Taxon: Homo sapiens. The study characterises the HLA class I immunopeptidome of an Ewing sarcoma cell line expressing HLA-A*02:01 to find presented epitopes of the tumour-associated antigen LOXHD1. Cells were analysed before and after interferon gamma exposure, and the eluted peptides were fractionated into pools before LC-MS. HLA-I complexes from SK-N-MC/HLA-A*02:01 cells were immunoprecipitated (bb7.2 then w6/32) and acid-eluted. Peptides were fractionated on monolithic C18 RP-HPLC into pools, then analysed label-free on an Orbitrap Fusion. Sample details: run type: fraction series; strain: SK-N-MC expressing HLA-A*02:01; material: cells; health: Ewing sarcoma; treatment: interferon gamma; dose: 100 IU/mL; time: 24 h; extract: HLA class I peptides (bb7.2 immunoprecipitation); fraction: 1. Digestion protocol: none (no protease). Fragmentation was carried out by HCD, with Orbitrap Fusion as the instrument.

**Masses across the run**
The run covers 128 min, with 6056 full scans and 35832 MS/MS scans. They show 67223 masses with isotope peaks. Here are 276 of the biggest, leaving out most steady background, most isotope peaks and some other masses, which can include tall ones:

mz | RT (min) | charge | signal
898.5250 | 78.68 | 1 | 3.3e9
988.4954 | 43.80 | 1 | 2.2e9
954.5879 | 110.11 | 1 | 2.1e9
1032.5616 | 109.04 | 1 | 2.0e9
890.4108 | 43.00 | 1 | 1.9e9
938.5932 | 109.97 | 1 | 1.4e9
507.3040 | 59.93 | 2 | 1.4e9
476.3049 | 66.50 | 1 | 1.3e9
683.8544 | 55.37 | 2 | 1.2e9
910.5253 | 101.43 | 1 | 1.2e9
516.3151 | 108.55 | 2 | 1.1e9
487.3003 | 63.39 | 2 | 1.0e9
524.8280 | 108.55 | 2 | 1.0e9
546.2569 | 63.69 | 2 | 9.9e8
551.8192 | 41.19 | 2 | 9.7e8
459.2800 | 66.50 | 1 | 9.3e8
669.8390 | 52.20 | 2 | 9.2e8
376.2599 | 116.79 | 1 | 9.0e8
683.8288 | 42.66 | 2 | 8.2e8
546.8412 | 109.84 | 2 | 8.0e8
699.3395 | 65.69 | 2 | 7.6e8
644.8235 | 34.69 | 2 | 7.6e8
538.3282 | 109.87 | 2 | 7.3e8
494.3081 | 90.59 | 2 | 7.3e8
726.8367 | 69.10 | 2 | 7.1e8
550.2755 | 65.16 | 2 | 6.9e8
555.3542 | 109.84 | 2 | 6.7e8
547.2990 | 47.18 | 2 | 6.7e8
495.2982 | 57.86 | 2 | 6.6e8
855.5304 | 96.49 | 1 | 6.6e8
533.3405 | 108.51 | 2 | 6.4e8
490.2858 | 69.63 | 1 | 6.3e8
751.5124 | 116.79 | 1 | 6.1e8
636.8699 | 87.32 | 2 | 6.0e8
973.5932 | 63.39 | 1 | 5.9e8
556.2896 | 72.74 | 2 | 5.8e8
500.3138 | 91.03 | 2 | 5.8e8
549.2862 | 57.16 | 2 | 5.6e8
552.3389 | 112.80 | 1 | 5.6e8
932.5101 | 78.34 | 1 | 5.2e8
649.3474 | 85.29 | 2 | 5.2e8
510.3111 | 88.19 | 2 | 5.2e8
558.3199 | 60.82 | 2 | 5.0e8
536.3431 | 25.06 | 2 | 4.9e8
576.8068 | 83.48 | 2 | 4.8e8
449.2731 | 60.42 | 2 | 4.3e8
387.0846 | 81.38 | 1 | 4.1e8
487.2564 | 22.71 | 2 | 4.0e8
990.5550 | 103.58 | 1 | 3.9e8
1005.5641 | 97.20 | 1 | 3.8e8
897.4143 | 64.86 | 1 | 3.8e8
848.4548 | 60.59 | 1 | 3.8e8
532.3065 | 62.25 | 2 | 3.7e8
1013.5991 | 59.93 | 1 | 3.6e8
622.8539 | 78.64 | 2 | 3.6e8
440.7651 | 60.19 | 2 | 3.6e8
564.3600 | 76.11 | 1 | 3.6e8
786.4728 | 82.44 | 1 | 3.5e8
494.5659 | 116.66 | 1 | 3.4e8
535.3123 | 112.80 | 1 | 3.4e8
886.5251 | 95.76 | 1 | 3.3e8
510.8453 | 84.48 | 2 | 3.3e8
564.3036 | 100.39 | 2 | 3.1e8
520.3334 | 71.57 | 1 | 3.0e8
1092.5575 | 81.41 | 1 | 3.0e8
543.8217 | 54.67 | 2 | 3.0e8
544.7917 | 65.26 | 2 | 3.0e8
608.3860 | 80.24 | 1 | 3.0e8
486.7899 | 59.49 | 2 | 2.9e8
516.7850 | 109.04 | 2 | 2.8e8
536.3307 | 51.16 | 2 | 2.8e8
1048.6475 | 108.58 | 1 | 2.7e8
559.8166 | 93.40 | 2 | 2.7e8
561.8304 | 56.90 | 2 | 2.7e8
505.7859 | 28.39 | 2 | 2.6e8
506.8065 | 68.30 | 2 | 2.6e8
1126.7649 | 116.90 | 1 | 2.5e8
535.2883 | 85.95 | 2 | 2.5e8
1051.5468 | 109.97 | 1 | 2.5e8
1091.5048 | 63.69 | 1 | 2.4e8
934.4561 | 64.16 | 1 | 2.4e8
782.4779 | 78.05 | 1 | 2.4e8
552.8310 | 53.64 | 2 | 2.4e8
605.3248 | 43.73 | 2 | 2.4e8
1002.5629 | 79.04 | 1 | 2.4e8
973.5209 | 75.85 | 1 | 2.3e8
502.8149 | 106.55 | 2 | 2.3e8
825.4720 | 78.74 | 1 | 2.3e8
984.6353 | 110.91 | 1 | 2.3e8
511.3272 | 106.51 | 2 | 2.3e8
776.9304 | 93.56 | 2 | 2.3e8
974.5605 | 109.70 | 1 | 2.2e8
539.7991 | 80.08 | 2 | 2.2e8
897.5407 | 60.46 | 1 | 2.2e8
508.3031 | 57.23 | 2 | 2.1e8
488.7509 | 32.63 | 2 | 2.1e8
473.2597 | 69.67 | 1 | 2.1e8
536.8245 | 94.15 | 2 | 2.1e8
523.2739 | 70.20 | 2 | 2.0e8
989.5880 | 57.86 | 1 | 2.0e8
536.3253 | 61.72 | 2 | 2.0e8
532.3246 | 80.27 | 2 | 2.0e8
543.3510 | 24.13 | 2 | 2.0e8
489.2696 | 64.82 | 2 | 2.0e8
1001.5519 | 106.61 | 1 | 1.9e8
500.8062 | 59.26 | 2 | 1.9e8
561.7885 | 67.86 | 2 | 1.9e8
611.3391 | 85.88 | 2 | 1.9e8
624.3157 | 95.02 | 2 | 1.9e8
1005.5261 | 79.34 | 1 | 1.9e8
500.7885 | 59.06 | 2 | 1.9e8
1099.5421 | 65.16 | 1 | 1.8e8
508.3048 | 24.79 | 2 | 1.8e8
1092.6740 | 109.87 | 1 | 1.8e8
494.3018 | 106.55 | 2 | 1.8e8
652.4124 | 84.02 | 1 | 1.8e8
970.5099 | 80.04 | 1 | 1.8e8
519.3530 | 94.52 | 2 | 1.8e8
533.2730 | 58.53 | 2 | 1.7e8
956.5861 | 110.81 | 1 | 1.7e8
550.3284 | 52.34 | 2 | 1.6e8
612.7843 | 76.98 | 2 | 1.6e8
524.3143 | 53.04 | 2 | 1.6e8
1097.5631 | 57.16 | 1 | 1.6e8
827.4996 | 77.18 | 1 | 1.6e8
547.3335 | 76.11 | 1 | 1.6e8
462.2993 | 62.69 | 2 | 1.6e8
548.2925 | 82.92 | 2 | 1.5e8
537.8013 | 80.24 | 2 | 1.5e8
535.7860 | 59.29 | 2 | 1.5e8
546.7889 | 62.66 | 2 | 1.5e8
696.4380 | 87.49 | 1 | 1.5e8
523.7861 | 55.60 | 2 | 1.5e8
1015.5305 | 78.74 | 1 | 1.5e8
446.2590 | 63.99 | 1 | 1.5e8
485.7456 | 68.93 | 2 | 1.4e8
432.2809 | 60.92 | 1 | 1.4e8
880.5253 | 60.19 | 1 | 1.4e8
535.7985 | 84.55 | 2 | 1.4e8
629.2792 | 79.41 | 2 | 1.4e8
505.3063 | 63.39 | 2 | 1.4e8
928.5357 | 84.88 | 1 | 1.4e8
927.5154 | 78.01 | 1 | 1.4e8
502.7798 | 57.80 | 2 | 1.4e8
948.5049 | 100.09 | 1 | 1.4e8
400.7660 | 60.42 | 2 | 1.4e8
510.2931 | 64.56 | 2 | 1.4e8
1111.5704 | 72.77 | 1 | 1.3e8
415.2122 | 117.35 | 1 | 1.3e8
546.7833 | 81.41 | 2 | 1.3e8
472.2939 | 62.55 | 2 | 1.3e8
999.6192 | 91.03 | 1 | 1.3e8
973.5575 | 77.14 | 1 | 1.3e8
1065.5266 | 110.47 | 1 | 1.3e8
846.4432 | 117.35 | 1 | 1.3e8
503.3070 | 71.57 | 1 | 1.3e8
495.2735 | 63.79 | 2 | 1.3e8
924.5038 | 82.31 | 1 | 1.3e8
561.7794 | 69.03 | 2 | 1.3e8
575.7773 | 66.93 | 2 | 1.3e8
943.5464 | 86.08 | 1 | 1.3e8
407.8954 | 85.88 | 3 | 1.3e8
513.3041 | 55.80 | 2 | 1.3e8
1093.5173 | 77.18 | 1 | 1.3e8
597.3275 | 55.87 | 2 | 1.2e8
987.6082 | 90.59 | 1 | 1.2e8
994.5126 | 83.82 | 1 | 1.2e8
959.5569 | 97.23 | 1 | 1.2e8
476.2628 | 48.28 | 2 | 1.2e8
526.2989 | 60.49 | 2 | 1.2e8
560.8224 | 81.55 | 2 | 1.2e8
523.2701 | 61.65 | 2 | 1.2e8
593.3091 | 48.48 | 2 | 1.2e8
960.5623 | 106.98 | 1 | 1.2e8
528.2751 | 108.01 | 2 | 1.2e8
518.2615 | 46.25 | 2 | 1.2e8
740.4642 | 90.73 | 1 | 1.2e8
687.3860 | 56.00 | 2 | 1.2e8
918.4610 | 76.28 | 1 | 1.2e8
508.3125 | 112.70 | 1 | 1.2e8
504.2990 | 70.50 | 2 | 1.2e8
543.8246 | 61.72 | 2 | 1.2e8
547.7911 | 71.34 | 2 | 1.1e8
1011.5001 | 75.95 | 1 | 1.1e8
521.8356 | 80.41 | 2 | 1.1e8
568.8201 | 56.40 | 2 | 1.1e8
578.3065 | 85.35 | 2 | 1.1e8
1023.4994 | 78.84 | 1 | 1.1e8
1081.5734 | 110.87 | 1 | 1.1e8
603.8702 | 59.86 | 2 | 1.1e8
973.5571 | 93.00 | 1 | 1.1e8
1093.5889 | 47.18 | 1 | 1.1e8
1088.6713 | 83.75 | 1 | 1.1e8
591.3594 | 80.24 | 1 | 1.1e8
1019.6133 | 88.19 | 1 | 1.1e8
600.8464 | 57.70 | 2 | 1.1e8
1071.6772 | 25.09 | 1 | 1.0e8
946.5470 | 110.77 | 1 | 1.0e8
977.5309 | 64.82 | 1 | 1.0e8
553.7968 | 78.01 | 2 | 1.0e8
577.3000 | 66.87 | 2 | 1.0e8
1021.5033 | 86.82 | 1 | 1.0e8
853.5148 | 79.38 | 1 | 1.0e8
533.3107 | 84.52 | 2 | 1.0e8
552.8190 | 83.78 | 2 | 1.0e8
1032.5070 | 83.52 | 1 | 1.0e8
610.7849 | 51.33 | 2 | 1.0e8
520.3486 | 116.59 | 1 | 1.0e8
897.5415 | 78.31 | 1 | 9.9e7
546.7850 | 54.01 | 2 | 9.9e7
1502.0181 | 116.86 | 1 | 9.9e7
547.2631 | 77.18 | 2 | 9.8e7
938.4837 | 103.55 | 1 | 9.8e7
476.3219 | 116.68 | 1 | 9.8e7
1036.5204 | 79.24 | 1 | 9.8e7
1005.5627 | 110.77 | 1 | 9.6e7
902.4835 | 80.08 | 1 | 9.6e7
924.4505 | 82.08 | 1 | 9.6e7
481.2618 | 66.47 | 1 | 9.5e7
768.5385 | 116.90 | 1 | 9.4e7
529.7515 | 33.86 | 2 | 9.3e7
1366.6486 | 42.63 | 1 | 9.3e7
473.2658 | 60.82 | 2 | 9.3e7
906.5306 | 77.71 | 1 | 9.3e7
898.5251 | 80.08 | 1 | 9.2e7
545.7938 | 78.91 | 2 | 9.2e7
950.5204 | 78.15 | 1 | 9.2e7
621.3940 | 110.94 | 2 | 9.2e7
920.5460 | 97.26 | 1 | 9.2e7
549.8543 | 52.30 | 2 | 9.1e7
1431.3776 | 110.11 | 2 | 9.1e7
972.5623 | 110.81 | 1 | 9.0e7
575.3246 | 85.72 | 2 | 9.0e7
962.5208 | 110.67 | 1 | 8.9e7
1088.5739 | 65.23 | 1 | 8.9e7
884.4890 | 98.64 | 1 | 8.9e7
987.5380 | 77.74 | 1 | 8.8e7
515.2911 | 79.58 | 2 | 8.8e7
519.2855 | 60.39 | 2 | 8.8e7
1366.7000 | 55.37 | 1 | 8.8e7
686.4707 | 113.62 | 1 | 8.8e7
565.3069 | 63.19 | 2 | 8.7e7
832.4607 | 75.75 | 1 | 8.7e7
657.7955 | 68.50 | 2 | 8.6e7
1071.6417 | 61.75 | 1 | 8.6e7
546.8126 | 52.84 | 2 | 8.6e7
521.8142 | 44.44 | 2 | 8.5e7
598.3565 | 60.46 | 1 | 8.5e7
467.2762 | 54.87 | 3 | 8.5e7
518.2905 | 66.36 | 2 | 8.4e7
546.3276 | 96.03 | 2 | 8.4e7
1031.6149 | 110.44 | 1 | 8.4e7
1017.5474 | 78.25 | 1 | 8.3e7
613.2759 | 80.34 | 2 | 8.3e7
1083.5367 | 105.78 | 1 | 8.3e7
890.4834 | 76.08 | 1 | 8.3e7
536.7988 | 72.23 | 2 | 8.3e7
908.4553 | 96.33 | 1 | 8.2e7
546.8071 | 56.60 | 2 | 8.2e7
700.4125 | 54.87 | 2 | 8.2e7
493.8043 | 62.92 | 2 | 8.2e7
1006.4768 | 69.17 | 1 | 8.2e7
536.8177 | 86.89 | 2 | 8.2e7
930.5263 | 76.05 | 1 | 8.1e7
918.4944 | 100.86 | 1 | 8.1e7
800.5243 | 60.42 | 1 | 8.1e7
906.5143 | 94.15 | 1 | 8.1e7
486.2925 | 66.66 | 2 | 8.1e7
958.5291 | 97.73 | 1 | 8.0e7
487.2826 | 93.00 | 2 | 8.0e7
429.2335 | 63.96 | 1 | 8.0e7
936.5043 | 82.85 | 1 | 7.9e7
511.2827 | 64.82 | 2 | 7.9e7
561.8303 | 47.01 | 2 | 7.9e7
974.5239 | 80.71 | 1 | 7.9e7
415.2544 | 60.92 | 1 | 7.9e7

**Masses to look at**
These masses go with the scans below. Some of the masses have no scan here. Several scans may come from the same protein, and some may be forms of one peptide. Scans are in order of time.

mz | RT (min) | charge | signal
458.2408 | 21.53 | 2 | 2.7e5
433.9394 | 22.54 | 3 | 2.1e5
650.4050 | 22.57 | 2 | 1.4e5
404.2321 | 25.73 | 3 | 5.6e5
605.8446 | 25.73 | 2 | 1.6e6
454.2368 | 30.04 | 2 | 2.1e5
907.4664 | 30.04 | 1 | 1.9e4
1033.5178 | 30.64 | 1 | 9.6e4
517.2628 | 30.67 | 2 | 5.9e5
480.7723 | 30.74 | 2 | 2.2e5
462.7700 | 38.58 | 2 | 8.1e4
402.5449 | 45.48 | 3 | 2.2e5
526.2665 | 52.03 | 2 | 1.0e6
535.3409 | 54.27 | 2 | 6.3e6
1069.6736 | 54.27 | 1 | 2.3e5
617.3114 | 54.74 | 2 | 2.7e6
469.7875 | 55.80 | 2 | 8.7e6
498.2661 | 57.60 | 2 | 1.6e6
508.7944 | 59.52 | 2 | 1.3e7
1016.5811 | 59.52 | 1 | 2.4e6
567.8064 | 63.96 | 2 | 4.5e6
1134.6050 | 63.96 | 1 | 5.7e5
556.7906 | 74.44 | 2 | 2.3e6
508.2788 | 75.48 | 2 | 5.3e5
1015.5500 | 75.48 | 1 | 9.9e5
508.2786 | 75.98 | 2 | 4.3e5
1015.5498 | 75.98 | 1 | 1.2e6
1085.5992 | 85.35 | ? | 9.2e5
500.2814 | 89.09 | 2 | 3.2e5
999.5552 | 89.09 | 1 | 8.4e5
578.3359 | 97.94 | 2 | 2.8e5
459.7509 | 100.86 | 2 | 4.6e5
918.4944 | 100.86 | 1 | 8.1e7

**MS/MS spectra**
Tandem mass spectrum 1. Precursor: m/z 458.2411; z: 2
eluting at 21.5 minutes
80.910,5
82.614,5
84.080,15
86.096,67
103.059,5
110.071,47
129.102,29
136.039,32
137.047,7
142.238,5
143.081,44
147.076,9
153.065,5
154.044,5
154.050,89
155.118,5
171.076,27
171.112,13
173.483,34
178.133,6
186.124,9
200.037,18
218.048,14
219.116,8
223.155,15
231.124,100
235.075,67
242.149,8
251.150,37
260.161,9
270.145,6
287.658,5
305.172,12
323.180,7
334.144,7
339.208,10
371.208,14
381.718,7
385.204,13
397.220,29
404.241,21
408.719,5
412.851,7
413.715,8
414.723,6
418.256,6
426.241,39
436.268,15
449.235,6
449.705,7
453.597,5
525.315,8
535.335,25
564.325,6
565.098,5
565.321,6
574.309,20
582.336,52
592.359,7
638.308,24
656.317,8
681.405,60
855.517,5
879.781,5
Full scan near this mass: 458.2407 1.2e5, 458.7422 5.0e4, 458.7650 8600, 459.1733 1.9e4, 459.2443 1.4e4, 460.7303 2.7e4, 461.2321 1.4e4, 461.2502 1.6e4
Peak identities:
y(2) +GA 147.08
y(3) +L 260.16
y(4) +H 397.22
y(5) +K 525.32
y(6) +G 582.34
y(7) +V 681.41
y(8)++ +M[Oxidation] 414.72
b(2) +SM[Oxidation] 235.08
b(3) +V 334.14
b(6) +GKH 656.32
b(7)++ +L 385.20
b(8)++ +G 413.72
y(3)-H2O 242.15
b(2)-CH4SO 171.08
b(3)-CH4SO 270.15
b(6)-H2O 638.31
p-CH4SO++ 426.24
p-H2O++ 449.24
int GKH 323.18
int GKHL 436.27
imm K-NH3 84.08
imm L/I 86.10
imm H 110.07
Top candidate: SM[Oxidation]VGKHLGA (prob. 99%)

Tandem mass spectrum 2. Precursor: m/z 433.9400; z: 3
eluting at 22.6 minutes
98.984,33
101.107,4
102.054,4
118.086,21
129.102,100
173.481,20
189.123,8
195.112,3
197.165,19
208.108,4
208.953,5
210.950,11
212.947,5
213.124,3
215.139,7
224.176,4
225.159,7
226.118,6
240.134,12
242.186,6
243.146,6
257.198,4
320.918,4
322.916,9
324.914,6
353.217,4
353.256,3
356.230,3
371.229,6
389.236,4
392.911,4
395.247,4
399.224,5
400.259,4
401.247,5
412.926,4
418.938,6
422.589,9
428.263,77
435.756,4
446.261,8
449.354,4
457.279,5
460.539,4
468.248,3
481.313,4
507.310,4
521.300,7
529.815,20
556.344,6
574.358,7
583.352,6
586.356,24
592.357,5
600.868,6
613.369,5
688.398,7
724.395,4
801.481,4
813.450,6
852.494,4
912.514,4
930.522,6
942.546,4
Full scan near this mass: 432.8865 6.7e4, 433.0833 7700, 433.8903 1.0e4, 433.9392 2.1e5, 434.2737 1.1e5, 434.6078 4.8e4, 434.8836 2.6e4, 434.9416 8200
Peak identities:
y(1) +V 118.09
y(2) +A 189.12
y(4) +KE 446.26
y(5) +K 574.36
y(6) +N 688.40
y(7) +L 801.48
y(7)++ 401.25
y(8) +E 930.52
y(9)++ +K 529.82
y(10)++ +I 586.36
b(2) +KI 242.19
b(9)++ 556.34
y(8)-H2O 912.51
y(9)-NH3++ 521.30
b(2)-H2O 224.18
b(2)-NH3 225.16
b(3)-NH3 353.26
b(4)-H2O 481.31
b(10)-NH3++ 583.35
a(1) 101.11
p-NH3+++ 428.26
int IKE-H2O 353.22
int LNK 356.23
int IKE 371.23
int KKEA 457.28
imm E 102.05
Top candidate: KIKELNKKEAV (prob. 99%)

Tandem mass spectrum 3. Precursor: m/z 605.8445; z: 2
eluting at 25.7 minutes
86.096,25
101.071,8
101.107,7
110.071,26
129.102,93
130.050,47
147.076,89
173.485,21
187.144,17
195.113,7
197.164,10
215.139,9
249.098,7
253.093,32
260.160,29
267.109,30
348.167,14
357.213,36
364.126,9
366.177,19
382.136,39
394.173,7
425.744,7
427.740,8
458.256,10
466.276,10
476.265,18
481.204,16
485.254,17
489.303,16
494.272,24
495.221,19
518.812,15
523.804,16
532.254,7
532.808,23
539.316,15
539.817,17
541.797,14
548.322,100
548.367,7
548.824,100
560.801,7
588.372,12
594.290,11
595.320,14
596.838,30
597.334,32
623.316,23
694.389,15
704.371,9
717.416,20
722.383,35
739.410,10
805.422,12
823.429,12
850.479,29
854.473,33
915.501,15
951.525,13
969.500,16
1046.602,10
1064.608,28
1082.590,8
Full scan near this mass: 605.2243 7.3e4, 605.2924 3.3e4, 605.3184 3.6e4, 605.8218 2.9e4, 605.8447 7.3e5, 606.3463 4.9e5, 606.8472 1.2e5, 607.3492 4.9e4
Peak identities:
y(1) +Q 147.08
y(2) +L 260.16
y(4) +KT 489.30
y(5) +V 588.37
y(6) +E 717.42
y(7) +H 854.47
y(7)++ 427.74
y(8) +D 969.50
y(8)++ 485.25
y(9) +L 1082.59
y(9)++ 541.80
b(3) +KLD 357.21
b(4) +H 494.27
b(5) +E 623.32
b(6) +V 722.38
b(7) +K 850.48
b(7)++ 425.74
b(8) +T 951.53
b(8)++ 476.27
b(9) +L 1064.61
b(9)++ 532.81
y(1)-NH3 130.05
b(6)-H2O 704.37
b(9)-H2O 1046.60
b(9)-H2O++ 523.80
a(1) 101.11
a(4) 466.28
a(5) 595.32
a(6) 694.39
p-H2O++ 596.84
p-NH3++ 597.33
int TL-CO 187.14
int TL 215.14
int HE-H2O 249.10
int DH 253.09
int HE 267.11
int DHE-H2O 364.13
int LDH 366.18
int DHE 382.14
int DHEV 481.20
int LDHE 495.22
imm L/I 86.10
imm Q 101.07
imm H 110.07
Top candidate: KLDHEVKTLQ (prob. 99%)

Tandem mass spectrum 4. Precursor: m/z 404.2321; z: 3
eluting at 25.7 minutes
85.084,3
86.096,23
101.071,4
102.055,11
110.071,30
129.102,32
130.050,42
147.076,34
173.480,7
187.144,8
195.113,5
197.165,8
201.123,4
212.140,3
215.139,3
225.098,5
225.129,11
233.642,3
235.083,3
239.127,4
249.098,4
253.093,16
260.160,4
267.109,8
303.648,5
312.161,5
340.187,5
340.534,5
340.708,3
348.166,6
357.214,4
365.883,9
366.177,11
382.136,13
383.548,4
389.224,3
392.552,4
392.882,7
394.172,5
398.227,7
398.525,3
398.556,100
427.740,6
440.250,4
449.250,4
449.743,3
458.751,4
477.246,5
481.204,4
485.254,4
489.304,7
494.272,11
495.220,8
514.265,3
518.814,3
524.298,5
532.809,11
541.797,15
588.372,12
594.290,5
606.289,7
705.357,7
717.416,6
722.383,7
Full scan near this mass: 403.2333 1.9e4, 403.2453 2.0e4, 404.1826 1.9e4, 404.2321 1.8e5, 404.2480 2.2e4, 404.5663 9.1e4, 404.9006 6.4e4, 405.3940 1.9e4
Same neutral mass as scan 3, in a different charge state and at about the same time. Shared peaks include scan 3's y(1), y(2), y(4), y(5), y(6), y(7)++, y(8)++ and y(9)++.
Peak identities:
y(1) +Q 147.08
y(2) +L 260.16
y(4) +KT 489.30
y(5) +V 588.37
y(6) +E 717.42
y(7)++ +H 427.74
y(8)++ +D 485.25
y(9)++ +L 541.80
b(3) +KLD 357.21
b(4) +H 494.27
b(5)++ +E 312.16
b(6) +V 722.38
b(9)++ +KTL 532.81
y(1)-NH3 130.05
b(3)-NH3 340.19
b(4)-NH3 477.25
b(4)-NH3++ 239.13
b(5)-NH3 606.29
b(5)-NH3++ 303.65
b(6)-NH3 705.36
b(9)-NH3++ 524.30
p-H2O+++ 398.23
p-NH3+++ 398.56
int TL-CO 187.14
int TL 215.14
int DH-CO 225.10
int HE-H2O 249.10
int DH 253.09
int HE 267.11
int LDH 366.18
int DHE 382.14
int DHEV 481.20
int LDHE 495.22
imm L/I 86.10
imm Q 101.07
imm E 102.06
imm H 110.07
Top candidate: KLDHEVKTLQ (prob. 99%)

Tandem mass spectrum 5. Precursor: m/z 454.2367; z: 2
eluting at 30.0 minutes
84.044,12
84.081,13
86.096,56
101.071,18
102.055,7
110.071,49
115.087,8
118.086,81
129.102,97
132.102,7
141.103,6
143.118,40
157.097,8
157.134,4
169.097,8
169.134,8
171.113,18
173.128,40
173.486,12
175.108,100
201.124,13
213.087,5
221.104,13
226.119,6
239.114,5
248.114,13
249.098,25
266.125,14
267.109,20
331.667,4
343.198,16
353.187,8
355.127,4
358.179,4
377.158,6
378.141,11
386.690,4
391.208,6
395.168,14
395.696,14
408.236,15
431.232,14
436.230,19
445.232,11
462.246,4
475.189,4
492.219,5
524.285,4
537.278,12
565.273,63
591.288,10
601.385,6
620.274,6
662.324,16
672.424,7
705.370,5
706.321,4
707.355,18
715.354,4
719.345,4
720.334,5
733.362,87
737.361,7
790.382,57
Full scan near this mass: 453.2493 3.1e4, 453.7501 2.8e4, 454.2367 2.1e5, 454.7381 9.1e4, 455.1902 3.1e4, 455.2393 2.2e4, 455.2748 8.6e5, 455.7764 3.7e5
Peak identities:
y(1) +V 118.09
y(2) +G 175.11
y(4) +PA 343.20
y(7) +QHE 737.36
b(2) +GL 171.11
b(4) +QH 436.23
b(5) +E 565.27
b(6) +P 662.32
b(6)++ 331.67
b(7) +A 733.36
b(8) +G 790.38
b(8)++ 395.70
y(2)-H2O 157.10
y(6)-H2O 591.29
y(7)-H2O 719.35
y(7)-NH3 720.33
b(7)-H2O 715.35
b(7)-H2O++ 358.18
b(8)-H2O++ 386.69
a(2) 143.12
a(4) 408.24
a(5) 537.28
a(7) 705.37
p-H2O++ 445.23
int PA-CO 141.10
int PA 169.10
int PAG 226.12
int HE-CO 239.11
int HE-H2O 249.10
int QH 266.13
int HE 267.11
int QHE-H2O 377.16
int QHE 395.17
int QHEP 492.22
imm E-H2O 84.04
imm L/I 86.10
imm Q 101.07
imm E 102.06
imm H 110.07
Top candidate: GLQHEPAGV (prob. 99%)

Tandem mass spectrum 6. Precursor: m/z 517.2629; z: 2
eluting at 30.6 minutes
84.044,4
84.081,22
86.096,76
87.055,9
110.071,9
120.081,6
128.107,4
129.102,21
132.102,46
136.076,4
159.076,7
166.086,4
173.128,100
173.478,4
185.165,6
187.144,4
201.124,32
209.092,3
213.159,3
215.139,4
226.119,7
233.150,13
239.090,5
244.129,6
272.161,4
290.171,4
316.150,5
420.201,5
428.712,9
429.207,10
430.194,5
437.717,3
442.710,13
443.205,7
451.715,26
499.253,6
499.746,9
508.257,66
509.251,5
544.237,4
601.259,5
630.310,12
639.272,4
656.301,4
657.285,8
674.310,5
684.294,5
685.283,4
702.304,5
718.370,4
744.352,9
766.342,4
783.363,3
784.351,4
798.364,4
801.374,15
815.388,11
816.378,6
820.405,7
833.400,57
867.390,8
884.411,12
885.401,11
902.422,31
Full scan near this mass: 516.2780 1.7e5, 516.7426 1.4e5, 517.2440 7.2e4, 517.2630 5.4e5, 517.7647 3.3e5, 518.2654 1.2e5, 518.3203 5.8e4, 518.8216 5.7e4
Peak identities:
y(1) +L 132.10
y(2) +T 233.15
y(3) +G 290.17
y(7) 718.37
y(8) +D 833.40
b(2) +SL 201.12
b(3) +D 316.15
b(6) +KGE 630.31
b(7) +N 744.35
b(8) +G 801.37
b(9) +T 902.42
b(9)++ 451.72
y(2)-H2O 215.14
y(3)-H2O 272.16
y(8)-H2O 815.39
y(8)-NH3 816.38
b(8)-H2O 783.36
b(8)-NH3 784.35
b(9)-H2O 884.41
b(9)-NH3 885.40
b(9)-H2O++ 442.71
b(9)-NH3++ 443.21
a(2) 173.13
p-H2O++ 508.26
int GT 159.08
int DK 244.13
int KGEN 429.21
int DKGE 430.19
imm E-H2O 84.04
imm K-NH3 84.08
imm L/I 86.10
imm N 87.06
Top candidate: SLDKGENGTL (prob. 99%)

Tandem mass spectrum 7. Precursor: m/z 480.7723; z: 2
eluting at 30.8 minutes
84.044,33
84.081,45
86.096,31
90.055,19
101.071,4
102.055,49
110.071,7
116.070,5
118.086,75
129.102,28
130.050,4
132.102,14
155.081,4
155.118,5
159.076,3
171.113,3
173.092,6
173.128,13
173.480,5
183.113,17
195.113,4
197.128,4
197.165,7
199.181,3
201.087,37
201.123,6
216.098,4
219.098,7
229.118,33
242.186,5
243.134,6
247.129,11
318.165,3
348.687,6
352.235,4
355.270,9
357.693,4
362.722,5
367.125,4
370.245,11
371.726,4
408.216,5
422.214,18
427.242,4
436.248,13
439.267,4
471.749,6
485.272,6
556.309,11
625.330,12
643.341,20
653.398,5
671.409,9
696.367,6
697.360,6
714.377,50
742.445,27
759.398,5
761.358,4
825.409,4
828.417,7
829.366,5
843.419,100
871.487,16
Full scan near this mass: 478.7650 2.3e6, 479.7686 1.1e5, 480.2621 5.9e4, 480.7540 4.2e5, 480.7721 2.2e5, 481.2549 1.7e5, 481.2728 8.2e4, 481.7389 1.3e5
Peak identities:
y(1) +A 90.06
y(2) +E 219.10
b(2) +KL 242.19
b(3) +I 355.27
b(6) +TNT 671.41
b(7) +A 742.45
b(7)++ 371.73
b(8) +E 871.49
b(8)++ 436.25
y(2)-H2O 201.09
b(6)-H2O 653.40
b(7)-H2O++ 362.72
b(8)-H2O++ 427.24
imm E-H2O 84.04
imm K-NH3 84.08
imm L/I 86.10
imm E 102.06
Top candidate: KLITNTAEA (prob. 99%)

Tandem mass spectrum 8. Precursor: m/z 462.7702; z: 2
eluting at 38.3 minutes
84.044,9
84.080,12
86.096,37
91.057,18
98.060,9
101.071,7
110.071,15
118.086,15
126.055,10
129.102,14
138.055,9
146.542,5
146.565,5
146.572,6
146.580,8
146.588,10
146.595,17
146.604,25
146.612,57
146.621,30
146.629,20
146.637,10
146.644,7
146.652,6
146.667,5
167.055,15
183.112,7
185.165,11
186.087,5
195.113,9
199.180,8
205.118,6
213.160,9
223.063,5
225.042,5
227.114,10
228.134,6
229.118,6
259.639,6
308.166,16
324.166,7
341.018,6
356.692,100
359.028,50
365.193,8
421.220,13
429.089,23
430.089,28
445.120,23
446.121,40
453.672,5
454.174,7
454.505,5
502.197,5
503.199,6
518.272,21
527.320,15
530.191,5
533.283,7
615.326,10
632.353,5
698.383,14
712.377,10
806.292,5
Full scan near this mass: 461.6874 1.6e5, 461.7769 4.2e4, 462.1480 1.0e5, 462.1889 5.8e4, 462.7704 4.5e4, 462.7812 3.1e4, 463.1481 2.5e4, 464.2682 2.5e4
Peak identities:
y(2) +HA 227.11
y(3) +P 324.17
y(4) +P 421.22
y(5) +P 518.27
y(5)++ 259.64
y(6) +P 615.33
y(6)++ 308.17
y(7) +P 712.38
y(7)++ 356.69
b(2) +VL 213.16
a(2) 185.17
imm L/I 86.10
imm H 110.07
Top candidate: VLPPPPPHA (prob. 99%)

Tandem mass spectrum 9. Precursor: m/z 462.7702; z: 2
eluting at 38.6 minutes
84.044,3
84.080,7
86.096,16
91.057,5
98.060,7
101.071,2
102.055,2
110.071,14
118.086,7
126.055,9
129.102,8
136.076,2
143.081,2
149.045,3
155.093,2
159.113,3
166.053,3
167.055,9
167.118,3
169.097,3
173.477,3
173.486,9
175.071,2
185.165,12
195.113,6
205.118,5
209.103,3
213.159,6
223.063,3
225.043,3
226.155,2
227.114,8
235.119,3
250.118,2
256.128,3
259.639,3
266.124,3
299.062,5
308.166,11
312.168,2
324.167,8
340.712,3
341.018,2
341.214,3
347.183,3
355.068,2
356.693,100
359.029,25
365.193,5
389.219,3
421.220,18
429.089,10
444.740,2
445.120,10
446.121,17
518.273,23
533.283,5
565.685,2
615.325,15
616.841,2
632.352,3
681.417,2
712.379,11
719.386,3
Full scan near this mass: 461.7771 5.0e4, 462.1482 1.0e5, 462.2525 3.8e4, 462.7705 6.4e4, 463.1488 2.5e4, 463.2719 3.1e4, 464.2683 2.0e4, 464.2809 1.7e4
Same precursor as scan 8 and at about the same time. Shared peaks include scan 8's y(3), y(4), y(5), y(5)++, y(6), y(6)++, y(7) and y(7)++.
Peak identities:
y(2) +HA 227.11
y(3) +P 324.17
y(4) +P 421.22
y(5) +P 518.27
y(5)++ 259.64
y(6) +P 615.33
y(6)++ 308.17
y(7) +P 712.38
y(7)++ 356.69
b(2) +VL 213.16
y(2)-H2O 209.10
a(2) 185.17
int PP-CO 167.12
int PP 195.11
int PH 235.12
int PPPP 389.22
imm L/I 86.10
imm H 110.07
Top candidate: VLPPPPPHA (prob. 99%)

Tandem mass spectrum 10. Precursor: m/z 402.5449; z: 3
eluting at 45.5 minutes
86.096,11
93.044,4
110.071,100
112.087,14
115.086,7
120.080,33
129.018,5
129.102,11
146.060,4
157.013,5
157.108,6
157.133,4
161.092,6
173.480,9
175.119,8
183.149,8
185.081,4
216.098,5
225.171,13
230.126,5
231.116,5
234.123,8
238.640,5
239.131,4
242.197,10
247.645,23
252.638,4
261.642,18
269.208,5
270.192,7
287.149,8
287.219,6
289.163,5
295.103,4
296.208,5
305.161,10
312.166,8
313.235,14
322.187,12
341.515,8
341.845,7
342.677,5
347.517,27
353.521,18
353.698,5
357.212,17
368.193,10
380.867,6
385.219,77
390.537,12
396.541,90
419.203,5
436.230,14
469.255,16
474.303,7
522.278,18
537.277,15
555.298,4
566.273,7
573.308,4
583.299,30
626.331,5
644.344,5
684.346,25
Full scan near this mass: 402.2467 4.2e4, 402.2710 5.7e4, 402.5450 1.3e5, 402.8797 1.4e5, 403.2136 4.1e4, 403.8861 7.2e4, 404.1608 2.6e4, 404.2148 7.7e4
Peak identities:
y(2) +RF 322.19
y(3) +F 469.26
y(4) +N 583.30
y(5) +T 684.35
y(5)++ 342.68
b(2) +RL 270.19
b(3) +D 385.22
b(4) +H 522.28
b(4)++ 261.64
b(5)++ +T 312.17
y(2)-NH3 305.16
y(4)-NH3 566.27
b(3)-NH3 368.19
b(4)-H2O++ 252.64
a(2) 242.20
p-H2O+++ 396.54
int TN 216.10
imm L/I 86.10
imm H 110.07
imm R-NH3 112.09
imm F 120.08
Top candidate: RLDHTNFRF (prob. 99%)

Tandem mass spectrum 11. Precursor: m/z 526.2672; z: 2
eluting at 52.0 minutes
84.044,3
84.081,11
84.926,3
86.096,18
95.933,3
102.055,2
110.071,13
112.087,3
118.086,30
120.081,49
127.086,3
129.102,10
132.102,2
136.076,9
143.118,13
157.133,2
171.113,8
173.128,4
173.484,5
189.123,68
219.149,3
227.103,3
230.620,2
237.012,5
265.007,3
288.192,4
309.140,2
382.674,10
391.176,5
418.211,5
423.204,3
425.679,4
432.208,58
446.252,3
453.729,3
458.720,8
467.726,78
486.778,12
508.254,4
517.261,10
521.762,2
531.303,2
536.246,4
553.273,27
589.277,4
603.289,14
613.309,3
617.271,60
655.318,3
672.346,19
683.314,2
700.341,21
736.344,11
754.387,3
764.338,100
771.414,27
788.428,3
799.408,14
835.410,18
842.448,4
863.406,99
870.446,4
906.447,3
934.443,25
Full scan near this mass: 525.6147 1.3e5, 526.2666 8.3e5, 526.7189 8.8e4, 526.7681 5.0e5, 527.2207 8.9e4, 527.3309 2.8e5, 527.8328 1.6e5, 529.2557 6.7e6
Peak identities:
y(1) +V 118.09
y(2) +A 189.12
y(3) +V 288.19
b(3) +RM[Oxidation]S 391.18
b(5) +PE 617.27
b(5)++ 309.14
b(6) +F 764.34
b(6)++ 382.67
b(7) +V 863.41
b(7)++ 432.21
b(8) +A 934.44
b(8)++ 467.73
y(2)-H2O 171.11
b(5)-CH4SO 553.27
b(6)-CH4SO 700.34
b(7)-CH4SO 799.41
b(7)-H2O++ 423.20
b(8)-CH4SO 870.45
b(8)-H2O++ 458.72
a(5) 589.28
a(6) 736.34
a(7) 835.41
a(8) 906.45
p-H2O++ 517.26
int PE 227.10
imm E-H2O 84.04
imm E 102.06
imm R-NH3 112.09
imm F 120.08
Top candidate: RM[Oxidation]SPEFVAV (prob. 99%)

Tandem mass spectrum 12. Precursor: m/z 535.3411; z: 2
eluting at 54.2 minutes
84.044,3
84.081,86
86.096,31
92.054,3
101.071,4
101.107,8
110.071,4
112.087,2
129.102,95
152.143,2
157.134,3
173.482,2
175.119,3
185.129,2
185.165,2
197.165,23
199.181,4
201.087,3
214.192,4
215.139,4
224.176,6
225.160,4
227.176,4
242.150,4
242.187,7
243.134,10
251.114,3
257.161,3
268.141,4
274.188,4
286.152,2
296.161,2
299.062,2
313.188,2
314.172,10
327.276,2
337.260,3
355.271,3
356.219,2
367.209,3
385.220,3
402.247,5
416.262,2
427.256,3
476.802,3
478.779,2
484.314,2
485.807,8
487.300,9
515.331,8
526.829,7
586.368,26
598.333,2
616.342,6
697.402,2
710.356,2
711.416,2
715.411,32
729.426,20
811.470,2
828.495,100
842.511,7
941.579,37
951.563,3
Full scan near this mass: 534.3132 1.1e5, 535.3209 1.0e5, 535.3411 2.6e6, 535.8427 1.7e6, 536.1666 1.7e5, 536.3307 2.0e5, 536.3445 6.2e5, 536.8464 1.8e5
Peak identities:
y(2) +RV 274.19
y(3) +Q 402.25
y(4) +L 515.33
y(5) +A 586.37
y(6) +E 715.41
y(7) +L 828.50
y(8) +I 941.58
b(2) +KI 242.19
b(3) +L 355.27
b(4) +E 484.31
b(8)++ 476.80
y(2)-NH3 257.16
y(3)-NH3 385.22
y(6)-H2O 697.40
y(7)-NH3 811.47
b(2)-H2O 224.18
b(2)-NH3 225.16
b(3)-H2O 337.26
a(1) 101.11
a(2) 214.19
a(3) 327.28
p-NH3++ 526.83
int AL-CO 157.13
int AL 185.13
int IL-CO 199.18
int EA 201.09
int LE-CO 215.14
int IL 227.18
int LQ 242.15
int LE 243.13
int LEA-H2O 296.16
int ALQ 313.19
int LEA 314.17
int ILE 356.22
int ILEA 427.26
imm E-H2O 84.04
imm K-NH3 84.08
imm L/I 86.10
imm Q 101.07
imm R-NH3 112.09
Top candidate: KILEALQRV (prob. 99%)

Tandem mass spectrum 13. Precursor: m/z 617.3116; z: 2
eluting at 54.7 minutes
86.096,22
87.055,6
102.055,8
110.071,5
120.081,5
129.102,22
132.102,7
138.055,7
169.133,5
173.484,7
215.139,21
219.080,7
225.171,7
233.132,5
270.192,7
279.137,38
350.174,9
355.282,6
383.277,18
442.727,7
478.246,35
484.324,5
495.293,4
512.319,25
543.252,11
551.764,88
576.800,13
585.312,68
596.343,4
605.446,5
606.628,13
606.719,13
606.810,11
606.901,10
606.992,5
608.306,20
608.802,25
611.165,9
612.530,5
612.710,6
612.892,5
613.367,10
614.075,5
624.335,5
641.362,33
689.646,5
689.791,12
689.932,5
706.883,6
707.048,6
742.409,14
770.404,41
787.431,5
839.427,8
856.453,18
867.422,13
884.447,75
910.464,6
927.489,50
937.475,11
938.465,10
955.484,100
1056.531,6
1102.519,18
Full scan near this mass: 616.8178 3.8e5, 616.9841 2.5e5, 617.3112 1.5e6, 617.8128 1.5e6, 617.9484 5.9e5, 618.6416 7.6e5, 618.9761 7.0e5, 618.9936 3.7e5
Peak identities:
y(1) +L 132.10
y(2) +M[Oxidation] 279.14
y(3) +A 350.17
b(2) +RL 270.19
b(3) +L 383.28
b(4) +E 512.32
b(5) +E 641.36
b(6) +E 770.40
b(7) +N 884.45
b(7)++ 442.73
b(8) +A 955.48
b(8)++ 478.25
b(9) +M[Oxidation] 1102.52
b(9)++ 551.76
y(2)-CH4SO 215.14
b(4)-NH3 495.29
b(5)-NH3 624.34
b(7)-NH3 867.42
b(8)-H2O 937.48
b(8)-NH3 938.47
b(9)-NH3++ 543.25
a(3) 355.28
a(4) 484.32
a(5) 613.37
a(6) 742.41
a(7) 856.45
a(8) 927.49
p-CH4SO++ 585.31
p-H2O++ 608.31
p-NH3++ 608.80
int AM[Oxidation] 219.08
imm L/I 86.10
imm N 87.06
imm E 102.06
Top candidate: RLLEEENAM[Oxidation]L (prob. 99%)

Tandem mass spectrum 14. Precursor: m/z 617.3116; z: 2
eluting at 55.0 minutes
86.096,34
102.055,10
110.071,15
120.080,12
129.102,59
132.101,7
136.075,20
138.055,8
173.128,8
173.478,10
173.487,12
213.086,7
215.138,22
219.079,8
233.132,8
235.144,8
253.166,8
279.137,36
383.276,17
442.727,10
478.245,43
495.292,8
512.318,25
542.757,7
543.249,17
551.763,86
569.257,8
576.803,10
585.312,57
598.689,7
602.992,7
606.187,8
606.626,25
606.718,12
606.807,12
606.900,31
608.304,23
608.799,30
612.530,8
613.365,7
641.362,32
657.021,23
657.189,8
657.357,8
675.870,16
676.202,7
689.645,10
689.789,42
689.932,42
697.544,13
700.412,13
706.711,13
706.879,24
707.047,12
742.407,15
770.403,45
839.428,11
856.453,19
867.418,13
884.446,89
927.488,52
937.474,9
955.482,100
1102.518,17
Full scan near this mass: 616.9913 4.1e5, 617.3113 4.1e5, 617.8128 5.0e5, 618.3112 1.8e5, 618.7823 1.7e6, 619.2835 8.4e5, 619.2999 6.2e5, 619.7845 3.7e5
Same precursor as scan 13 and at about the same time. Shared peaks include that scan's b(7), b(7)++, b(8), b(8)++, b(9), b(9)++, y(1) and y(2).
Peak identities:
y(1) +L 132.10
y(2) +M[Oxidation] 279.14
b(3) +RLL 383.28
b(4) +E 512.32
b(5) +E 641.36
b(6) +E 770.40
b(7) +N 884.45
b(7)++ 442.73
b(8) +A 955.48
b(8)++ 478.25
b(9) +M[Oxidation] 1102.52
b(9)++ 551.76
y(2)-CH4SO 215.14
b(2)-NH3 253.17
b(4)-NH3 495.29
b(7)-NH3 867.42
b(8)-H2O 937.47
b(9)-H2O++ 542.76
b(9)-NH3++ 543.25
a(5) 613.37
a(6) 742.41
a(7) 856.45
a(8) 927.49
p-CH4SO++ 585.31
p-H2O++ 608.30
p-NH3++ 608.80
int AM[Oxidation] 219.08
imm L/I 86.10
imm E 102.06
Top candidate: RLLEEENAM[Oxidation]L (prob. 99%)

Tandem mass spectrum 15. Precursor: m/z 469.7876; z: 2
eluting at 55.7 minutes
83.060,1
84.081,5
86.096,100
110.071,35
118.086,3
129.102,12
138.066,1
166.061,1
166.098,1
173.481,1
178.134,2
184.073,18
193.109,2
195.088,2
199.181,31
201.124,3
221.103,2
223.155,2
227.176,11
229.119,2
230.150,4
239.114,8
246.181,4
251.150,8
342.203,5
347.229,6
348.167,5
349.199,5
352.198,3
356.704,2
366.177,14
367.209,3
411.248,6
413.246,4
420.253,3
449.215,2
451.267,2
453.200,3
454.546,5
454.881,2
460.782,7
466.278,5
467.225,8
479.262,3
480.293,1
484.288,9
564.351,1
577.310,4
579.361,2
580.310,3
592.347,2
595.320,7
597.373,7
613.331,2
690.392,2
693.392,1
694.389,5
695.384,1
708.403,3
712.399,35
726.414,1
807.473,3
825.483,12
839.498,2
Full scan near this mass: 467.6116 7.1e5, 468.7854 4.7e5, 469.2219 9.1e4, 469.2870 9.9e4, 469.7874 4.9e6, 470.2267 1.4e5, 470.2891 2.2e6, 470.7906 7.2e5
Peak identities:
y(1) +V 118.09
y(2) +K 246.18
y(3) +T 347.23
y(4) +H 484.29
y(5) +L 597.37
y(6) +D 712.40
y(6)++ 356.70
y(7) +L 825.48
y(7)++ 413.25
b(2) +LL 227.18
b(3) +D 342.20
b(5) +LH 592.35
b(6) +T 693.39
b(7)++ +K 411.25
y(4)-H2O 466.28
y(5)-H2O 579.36
y(6)-H2O 694.39
y(7)-H2O 807.47
a(2) 199.18
a(5) 564.35
p-H2O++ 460.78
int LD-CO 201.12
int HT-H2O 221.10
int LH-CO 223.16
int LD 229.12
int TK 230.15
int HT 239.11
int LH 251.15
int HTK-H2O 349.20
int LHT 352.20
int DLH 366.18
int HTK 367.21
int DLHT 467.23
int LDLH 479.26
int LHTK 480.29
imm K-NH3 84.08
imm L/I 86.10
imm H 110.07
Top candidate: LLDLHTKV (prob. 99%)

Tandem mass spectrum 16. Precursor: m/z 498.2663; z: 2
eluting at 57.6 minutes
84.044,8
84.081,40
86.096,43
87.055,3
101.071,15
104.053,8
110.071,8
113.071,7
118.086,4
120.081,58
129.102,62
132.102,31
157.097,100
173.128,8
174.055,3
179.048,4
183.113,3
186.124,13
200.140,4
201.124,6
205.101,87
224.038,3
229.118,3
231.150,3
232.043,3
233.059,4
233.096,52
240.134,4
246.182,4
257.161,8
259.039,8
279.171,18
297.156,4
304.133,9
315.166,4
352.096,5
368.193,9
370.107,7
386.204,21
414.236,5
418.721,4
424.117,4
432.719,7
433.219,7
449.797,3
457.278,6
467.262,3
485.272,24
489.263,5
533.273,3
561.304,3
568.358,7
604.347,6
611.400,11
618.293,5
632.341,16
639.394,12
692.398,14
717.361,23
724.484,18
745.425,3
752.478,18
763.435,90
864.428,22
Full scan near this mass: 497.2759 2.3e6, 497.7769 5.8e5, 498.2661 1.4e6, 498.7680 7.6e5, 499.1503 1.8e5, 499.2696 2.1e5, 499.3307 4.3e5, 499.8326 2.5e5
Peak identities:
y(1) +L 132.10
y(2) +F 279.17
y(6) 692.40
y(7) +A 763.44
b(2) +TM 233.10
b(3) +A 304.13
b(6) +GKE 618.29
b(7) +V 717.36
b(8) +F 864.43
b(8)++ 432.72
y(7)-H2O 745.43
a(2) 205.10
p-H2O++ 489.26
int GK 186.12
int EV-CO 201.12
int EV 229.12
int AGK 257.16
int GKE-H2O 297.16
int GKE 315.17
int AGKE 386.20
int GKEV 414.24
imm E-H2O 84.04
imm K-NH3 84.08
imm L/I 86.10
imm M 104.05
imm F 120.08
b(8)++ M+1 433.22
Top candidate: TMAGKEVFL (prob. 99%)

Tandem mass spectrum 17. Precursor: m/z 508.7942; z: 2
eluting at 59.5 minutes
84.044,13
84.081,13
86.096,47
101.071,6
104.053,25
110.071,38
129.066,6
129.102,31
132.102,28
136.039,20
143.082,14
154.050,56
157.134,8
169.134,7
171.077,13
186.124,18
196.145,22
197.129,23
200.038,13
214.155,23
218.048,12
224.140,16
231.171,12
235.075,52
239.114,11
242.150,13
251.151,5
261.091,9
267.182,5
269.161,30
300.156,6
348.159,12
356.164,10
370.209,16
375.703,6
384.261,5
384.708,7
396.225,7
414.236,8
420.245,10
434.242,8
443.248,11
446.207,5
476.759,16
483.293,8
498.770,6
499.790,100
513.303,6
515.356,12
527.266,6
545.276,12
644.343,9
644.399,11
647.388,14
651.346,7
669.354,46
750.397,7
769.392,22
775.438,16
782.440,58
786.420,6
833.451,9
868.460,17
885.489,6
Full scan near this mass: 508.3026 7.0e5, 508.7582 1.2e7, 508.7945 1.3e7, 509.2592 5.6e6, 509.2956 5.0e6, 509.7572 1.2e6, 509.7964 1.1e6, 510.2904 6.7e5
Peak identities:
y(1) +L 132.10
y(2) +V 231.17
y(5) +GKV 515.36
y(6) +E 644.40
y(7) +M 775.44
b(2) +QL 242.15
b(7) 786.42
b(8) +V 885.49
b(8)++ 443.25
b(2)-H2O 224.14
b(3)-NH3 356.16
b(7)-NH3 769.39
b(7)-H2O++ 384.71
b(8)-NH3 868.46
b(8)-H2O++ 434.24
a(1) 101.07
a(2) 214.16
p-H2O++ 499.79
int GKVV 384.26
int EGKV 414.24
int MEGK 446.21
imm E-H2O 84.04
imm K-NH3 84.08
imm L/I 86.10
imm M 104.05
Top candidate: QLMEGKVVL (prob. 99%)
Probably mixed in: SM[Oxidation]LGEITHL [z=2] - b(2) 235.08, y(2) 269.16, b(3) 348.16, y(3) 370.21, y(4) 483.29, y(6) 669.35, y(7) 782.44

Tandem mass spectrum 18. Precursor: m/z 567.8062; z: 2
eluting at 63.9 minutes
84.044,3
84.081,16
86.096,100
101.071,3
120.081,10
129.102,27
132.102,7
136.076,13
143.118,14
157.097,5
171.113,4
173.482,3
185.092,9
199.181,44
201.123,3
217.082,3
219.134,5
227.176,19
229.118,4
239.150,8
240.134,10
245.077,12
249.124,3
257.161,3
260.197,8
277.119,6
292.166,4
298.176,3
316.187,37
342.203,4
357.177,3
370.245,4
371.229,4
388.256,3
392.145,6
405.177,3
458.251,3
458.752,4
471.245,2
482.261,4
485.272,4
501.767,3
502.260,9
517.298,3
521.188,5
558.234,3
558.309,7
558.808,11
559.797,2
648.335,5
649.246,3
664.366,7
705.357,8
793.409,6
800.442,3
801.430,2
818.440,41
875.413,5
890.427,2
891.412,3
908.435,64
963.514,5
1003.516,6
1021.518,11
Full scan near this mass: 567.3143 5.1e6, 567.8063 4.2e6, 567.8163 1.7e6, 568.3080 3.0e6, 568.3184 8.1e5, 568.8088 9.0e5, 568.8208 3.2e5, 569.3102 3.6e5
Peak identities:
y(1) +L 132.10
y(2) +K 260.20
y(3) +Q 388.26
y(4) +E 517.30
y(5) +F 664.37
y(6) +E 793.41
y(7) +D 908.44
y(8) +I 1021.52
b(2) +II 227.18
b(3) +D 342.20
b(4) +E 471.25
b(7) +FEQ 875.41
b(8) +K 1003.52
b(8)++ 502.26
y(3)-H2O 370.25
y(3)-NH3 371.23
y(7)-H2O 890.43
y(7)-NH3 891.41
a(2) 199.18
int ID-CO 201.12
int DE-CO 217.08
int ID 229.12
int DE 245.08
int EF-CO 249.12
int QK 257.16
int EF 277.12
int DEF 392.15
int FEQ 405.18
int DEFE 521.19
imm E-H2O 84.04
imm K-NH3 84.08
imm L/I 86.10
imm Q 101.07
imm F 120.08
Top candidate: IIDEFEQKL (prob. 99%)

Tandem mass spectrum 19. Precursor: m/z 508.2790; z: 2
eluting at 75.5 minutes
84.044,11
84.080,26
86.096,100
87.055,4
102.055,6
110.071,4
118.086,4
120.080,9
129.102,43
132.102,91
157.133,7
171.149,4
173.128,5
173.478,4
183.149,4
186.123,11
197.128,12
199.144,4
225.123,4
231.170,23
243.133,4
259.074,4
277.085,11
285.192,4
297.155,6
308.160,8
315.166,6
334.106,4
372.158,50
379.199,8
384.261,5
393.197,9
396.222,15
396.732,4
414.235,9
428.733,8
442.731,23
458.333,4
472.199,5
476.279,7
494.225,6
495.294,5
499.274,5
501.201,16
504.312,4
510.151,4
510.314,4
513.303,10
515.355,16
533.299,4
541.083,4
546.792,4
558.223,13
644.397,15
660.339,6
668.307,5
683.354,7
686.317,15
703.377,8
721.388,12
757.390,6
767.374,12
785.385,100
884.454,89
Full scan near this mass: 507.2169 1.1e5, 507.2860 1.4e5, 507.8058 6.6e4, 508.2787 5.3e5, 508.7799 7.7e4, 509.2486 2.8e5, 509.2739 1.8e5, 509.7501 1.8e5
Relative to scan 17, this peptide measures about 1.03 Da lighter. The peaks in common include that scan's y(1), y(2), y(5) and y(6). Shifted by that mass, divided by the ion's charge: that scan's b(7) to 785.39, b(8) to 884.45, b(8)++ to 442.73.
Peak identities:
y(1) +L 132.10
y(2) +V 231.17
y(4) +KV 458.33
y(5) +G 515.36
y(6) +E 644.40
y(7)++ +M[Oxidation] 396.22
b(2) +[Gln->pyro-Glu]-QL 225.12
b(3) +M[Oxidation] 372.16
b(4) +E 501.20
b(5) +G 558.22
b(6) +K 686.32
b(7) +V 785.39
b(7)++ 393.20
b(8) +V 884.45
b(8)++ 442.73
b(3)-CH4SO 308.16
b(5)-CH4SO 494.23
b(6)-H2O 668.31
b(7)-CH4SO 721.39
b(7)-H2O 767.37
a(1) 84.04
a(2) 197.13
a(7) 757.39
p-CH4SO++ 476.28
p-H2O++ 499.27
int VV-CO 171.15
int GK 186.12
int VV 199.14
int M[Oxidation]E-H2O 259.07
int M[Oxidation]E 277.09
int GKV 285.19
int EGK-H2O 297.16
int EGK 315.17
int M[Oxidation]EG 334.11
int GKVV 384.26
int EGKV 414.24
imm K-NH3 84.08
imm L/I 86.10
imm E 102.06
Top candidate: [Gln->pyro-Glu]-QLM[Oxidation]EGKVVL (prob. 99%)

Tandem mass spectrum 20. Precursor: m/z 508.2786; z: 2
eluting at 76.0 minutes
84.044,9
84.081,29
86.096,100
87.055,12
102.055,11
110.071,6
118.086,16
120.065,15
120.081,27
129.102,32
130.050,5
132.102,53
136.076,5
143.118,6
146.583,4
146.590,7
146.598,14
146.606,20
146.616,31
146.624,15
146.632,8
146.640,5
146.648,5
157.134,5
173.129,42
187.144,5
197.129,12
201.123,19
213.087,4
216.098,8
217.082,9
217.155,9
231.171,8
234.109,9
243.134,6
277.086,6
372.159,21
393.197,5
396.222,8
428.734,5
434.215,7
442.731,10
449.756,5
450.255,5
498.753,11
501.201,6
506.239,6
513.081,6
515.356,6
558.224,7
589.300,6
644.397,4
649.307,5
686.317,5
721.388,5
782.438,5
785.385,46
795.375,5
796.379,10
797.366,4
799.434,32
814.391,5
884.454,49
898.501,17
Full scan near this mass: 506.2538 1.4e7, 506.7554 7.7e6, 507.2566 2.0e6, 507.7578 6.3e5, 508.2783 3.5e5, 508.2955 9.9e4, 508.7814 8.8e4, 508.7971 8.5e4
Same precursor as scan 19. Shared peaks include that scan's b(7)++, b(8), b(8)++, y(1), y(2), y(5), y(6) and y(7)++.
Peak identities:
y(1) +L 132.10
y(2) +V 231.17
y(5) +GKV 515.36
y(6) +E 644.40
y(7)++ +M[Oxidation] 396.22
b(3) +[Gln->pyro-Glu]-QLM[Oxidation] 372.16
b(4) +E 501.20
b(5) +G 558.22
b(6) +K 686.32
b(7) +V 785.39
b(7)++ 393.20
b(8) +V 884.45
b(8)++ 442.73
b(7)-CH4SO 721.39
b(8)-NH3++ 434.22
a(1) 84.04
a(2) 197.13
int M[Oxidation]E 277.09
imm K-NH3 84.08
imm L/I 86.10
imm E 102.06
Top candidate: [Gln->pyro-Glu]-QLM[Oxidation]EGKVVL (prob. 99%)

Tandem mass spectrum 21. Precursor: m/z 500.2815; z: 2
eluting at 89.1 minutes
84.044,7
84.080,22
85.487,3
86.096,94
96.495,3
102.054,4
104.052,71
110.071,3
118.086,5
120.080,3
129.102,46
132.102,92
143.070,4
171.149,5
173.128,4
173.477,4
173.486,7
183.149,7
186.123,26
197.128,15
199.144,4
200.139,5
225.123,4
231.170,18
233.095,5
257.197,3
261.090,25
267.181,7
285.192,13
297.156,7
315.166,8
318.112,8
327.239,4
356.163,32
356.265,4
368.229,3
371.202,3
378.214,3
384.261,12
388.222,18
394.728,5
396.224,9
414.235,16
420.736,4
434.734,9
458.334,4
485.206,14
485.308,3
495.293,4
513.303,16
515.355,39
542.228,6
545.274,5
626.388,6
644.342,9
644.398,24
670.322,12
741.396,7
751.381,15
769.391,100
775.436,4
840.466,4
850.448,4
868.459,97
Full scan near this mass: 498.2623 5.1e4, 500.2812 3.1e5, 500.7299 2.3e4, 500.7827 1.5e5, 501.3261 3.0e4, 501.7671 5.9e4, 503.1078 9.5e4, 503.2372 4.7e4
Compared with scan 20, this peptide measures about 15.99 Da lighter. The peaks in common include scan 20's y(1), y(2), y(5) and y(6). Moved by the same mass: that scan's b(3) to 356.16, b(4) to 485.21, b(5) to 542.23, b(6) to 670.32, b(7) to 769.39.
Peak identities:
y(1) +L 132.10
y(2) +V 231.17
y(4) +KV 458.33
y(5) +G 515.36
y(6) +E 644.40
y(7) +M 775.44
y(7)++ 388.22
b(2) +[Gln->pyro-Glu]-QL 225.12
b(3) +M 356.16
b(4) +E 485.21
b(5) +G 542.23
b(6) +K 670.32
b(7) +V 769.39
b(8) +V 868.46
b(8)++ 434.73
y(6)-H2O 626.39
b(7)-H2O 751.38
b(8)-H2O 850.45
a(1) 84.04
a(2) 197.13
a(7) 741.40
a(8) 840.47
int VV-CO 171.15
int GK 186.12
int VV 199.14
int ME-CO 233.10
int ME 261.09
int GKV 285.19
int EGK-H2O 297.16
int EGK 315.17
int MEG 318.11
int KVV 327.24
int GKVV 384.26
int EGKV 414.24
imm K-NH3 84.08
imm L/I 86.10
imm E 102.05
imm M 104.05
Top candidate: [Gln->pyro-Glu]-QLMEGKVVL (prob. 99%)

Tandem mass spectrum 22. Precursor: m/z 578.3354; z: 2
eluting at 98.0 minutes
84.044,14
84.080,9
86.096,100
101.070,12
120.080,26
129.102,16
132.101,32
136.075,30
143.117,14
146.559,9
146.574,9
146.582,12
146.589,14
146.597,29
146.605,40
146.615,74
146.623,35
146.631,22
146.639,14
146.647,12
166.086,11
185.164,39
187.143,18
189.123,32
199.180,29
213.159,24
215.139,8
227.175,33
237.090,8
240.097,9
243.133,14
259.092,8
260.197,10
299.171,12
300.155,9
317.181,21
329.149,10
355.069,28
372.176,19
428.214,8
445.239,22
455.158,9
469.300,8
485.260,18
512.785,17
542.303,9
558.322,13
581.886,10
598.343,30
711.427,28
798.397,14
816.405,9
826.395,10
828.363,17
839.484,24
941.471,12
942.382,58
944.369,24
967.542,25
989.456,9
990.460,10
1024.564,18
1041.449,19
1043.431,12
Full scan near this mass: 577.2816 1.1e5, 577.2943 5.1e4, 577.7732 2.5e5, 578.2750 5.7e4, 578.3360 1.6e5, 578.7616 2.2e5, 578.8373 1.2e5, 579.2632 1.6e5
Peak identities:
y(1) +L 132.10
y(2) +G 189.12
y(3) +Q 317.18
y(4) +Q 445.24
y(5) +L 558.32
y(7) +EE 816.41
b(2) +IL 227.18
b(4) +LE 469.30
b(5) +E 598.34
b(6) +L 711.43
b(7) +Q 839.48
b(8) +Q 967.54
b(9) +G 1024.56
y(3)-H2O 299.17
y(3)-NH3 300.16
y(4)-NH3 428.21
y(7)-H2O 798.40
a(2) 199.18
int LEE 372.18
int LLEE 485.26
imm E-H2O 84.04
imm L/I 86.10
imm Q 101.07
Top candidate: ILLEELQQGL (prob. 99%)

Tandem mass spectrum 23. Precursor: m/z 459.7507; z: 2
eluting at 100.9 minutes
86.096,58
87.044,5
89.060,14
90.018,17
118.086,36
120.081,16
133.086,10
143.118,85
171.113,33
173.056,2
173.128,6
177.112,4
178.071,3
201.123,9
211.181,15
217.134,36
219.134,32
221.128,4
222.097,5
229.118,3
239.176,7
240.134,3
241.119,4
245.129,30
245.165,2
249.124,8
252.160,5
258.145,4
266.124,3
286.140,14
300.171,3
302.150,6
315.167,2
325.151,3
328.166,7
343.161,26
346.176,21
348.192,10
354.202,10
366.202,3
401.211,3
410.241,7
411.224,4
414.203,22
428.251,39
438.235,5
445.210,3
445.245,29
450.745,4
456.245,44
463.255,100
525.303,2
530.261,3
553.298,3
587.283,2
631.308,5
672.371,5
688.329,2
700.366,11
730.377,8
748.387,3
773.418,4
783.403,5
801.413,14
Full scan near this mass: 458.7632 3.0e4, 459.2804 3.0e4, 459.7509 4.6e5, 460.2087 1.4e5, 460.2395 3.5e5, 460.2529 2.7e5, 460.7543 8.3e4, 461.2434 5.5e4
Peak identities:
y(1) +V 118.09
y(2) +T 219.13
y(3) +F 366.20
y(4) +P 463.26
y(7) +DGI 748.39
b(2) +GL 171.11
b(3) +D 286.14
b(4) +G 343.16
b(5) +I 456.25
b(6) +P 553.30
b(7) +F 700.37
b(8) +T 801.41
y(2)-H2O 201.12
y(3)-H2O 348.19
y(4)-H2O 445.25
y(7)-H2O 730.38
b(4)-H2O 325.15
b(5)-H2O 438.24
b(8)-H2O 783.40
a(2) 143.12
a(3) 258.15
a(4) 315.17
a(5) 428.25
a(6) 525.30
a(7) 672.37
a(8) 773.42
p-H2O++ 450.75
int DG 173.06
int PF-CO 217.13
int FT-CO 221.13
int LD 229.12
int PF 245.13
int FT 249.12
int PFT-H2O 328.17
int PFT 346.18
imm L/I 86.10
imm F 120.08
Top candidate: GLDGIPFTV (prob. 99%)

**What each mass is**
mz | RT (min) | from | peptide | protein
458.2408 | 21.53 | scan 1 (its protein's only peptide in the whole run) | SM[Oxidation]VGKHLGA | RBM25 (rests on one peptide)
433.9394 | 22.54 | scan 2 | KIKELNKKEAV | EIF4G1
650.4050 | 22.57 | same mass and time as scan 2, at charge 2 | KIKELNKKEAV | EIF4G1
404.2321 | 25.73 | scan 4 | KLDHEVKTLQ | BLOC1S1
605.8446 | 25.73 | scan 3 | KLDHEVKTLQ | BLOC1S1
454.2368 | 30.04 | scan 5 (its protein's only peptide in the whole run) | GLQHEPAGV | CUL9 (rests on one peptide)
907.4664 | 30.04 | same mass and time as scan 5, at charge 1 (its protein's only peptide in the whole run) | GLQHEPAGV | CUL9 (rests on one peptide)
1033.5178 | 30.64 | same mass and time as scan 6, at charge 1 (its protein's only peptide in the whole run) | SLDKGENGTL | CHP1 (rests on one peptide)
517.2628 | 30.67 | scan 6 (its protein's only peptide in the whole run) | SLDKGENGTL | CHP1 (rests on one peptide)
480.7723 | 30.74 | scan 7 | KLITNTAEA | ATAD2
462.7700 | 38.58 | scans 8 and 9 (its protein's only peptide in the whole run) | VLPPPPPHA | IRF2BPL (rests on one peptide)
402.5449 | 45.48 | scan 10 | RLDHTNFRF | UTP20
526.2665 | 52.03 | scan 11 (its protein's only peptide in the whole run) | RM[Oxidation]SPEFVAV | ICAM4 (rests on one peptide)
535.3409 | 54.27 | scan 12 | KILEALQRV | ATAD2
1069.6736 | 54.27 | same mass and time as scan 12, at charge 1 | KILEALQRV | ATAD2
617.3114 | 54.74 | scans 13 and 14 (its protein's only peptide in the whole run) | RLLEEENAM[Oxidation]L | ZC3H10 (rests on one peptide)
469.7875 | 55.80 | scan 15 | LLDLHTKV | UTP20
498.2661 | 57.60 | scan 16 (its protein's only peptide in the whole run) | TMAGKEVFL | RECQL (rests on one peptide)
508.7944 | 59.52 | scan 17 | QLMEGKVVL | UTP20
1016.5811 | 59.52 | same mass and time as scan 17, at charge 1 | QLMEGKVVL | UTP20
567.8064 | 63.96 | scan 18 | IIDEFEQKL | NCAPD2
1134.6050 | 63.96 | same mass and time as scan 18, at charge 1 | IIDEFEQKL | NCAPD2
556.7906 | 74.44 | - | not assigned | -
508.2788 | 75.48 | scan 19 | [Gln->pyro-Glu]-QLM[Oxidation]EGKVVL | UTP20
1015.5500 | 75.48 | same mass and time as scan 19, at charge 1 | [Gln->pyro-Glu]-QLM[Oxidation]EGKVVL | UTP20
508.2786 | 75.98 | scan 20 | [Gln->pyro-Glu]-QLM[Oxidation]EGKVVL | UTP20
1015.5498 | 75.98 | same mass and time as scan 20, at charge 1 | [Gln->pyro-Glu]-QLM[Oxidation]EGKVVL | UTP20
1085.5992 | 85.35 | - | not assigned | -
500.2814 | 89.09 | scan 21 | [Gln->pyro-Glu]-QLMEGKVVL | UTP20
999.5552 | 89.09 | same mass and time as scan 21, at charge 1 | [Gln->pyro-Glu]-QLMEGKVVL | UTP20
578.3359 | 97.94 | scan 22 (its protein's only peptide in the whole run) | ILLEELQQGL | RABEP1 (rests on one peptide)
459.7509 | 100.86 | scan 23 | GLDGIPFTV | TRIP6
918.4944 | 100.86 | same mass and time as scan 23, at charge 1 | GLDGIPFTV | TRIP6

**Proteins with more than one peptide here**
- Scans 7 and 12: 2 peptides of ATPase family AAA domain-containing protein 2 (ATAD2, Q6PL18). These scans cover residues 175-183 and 715-723 of its 1390 residues.
- Scans 10, 15, 17, 19, 20 and 21: 3 peptides of Small subunit processome component 20 homolog (UTP20, O75691). These scans cover residues 300-307, 814-822 and 1596-1604 of its 2785 residues.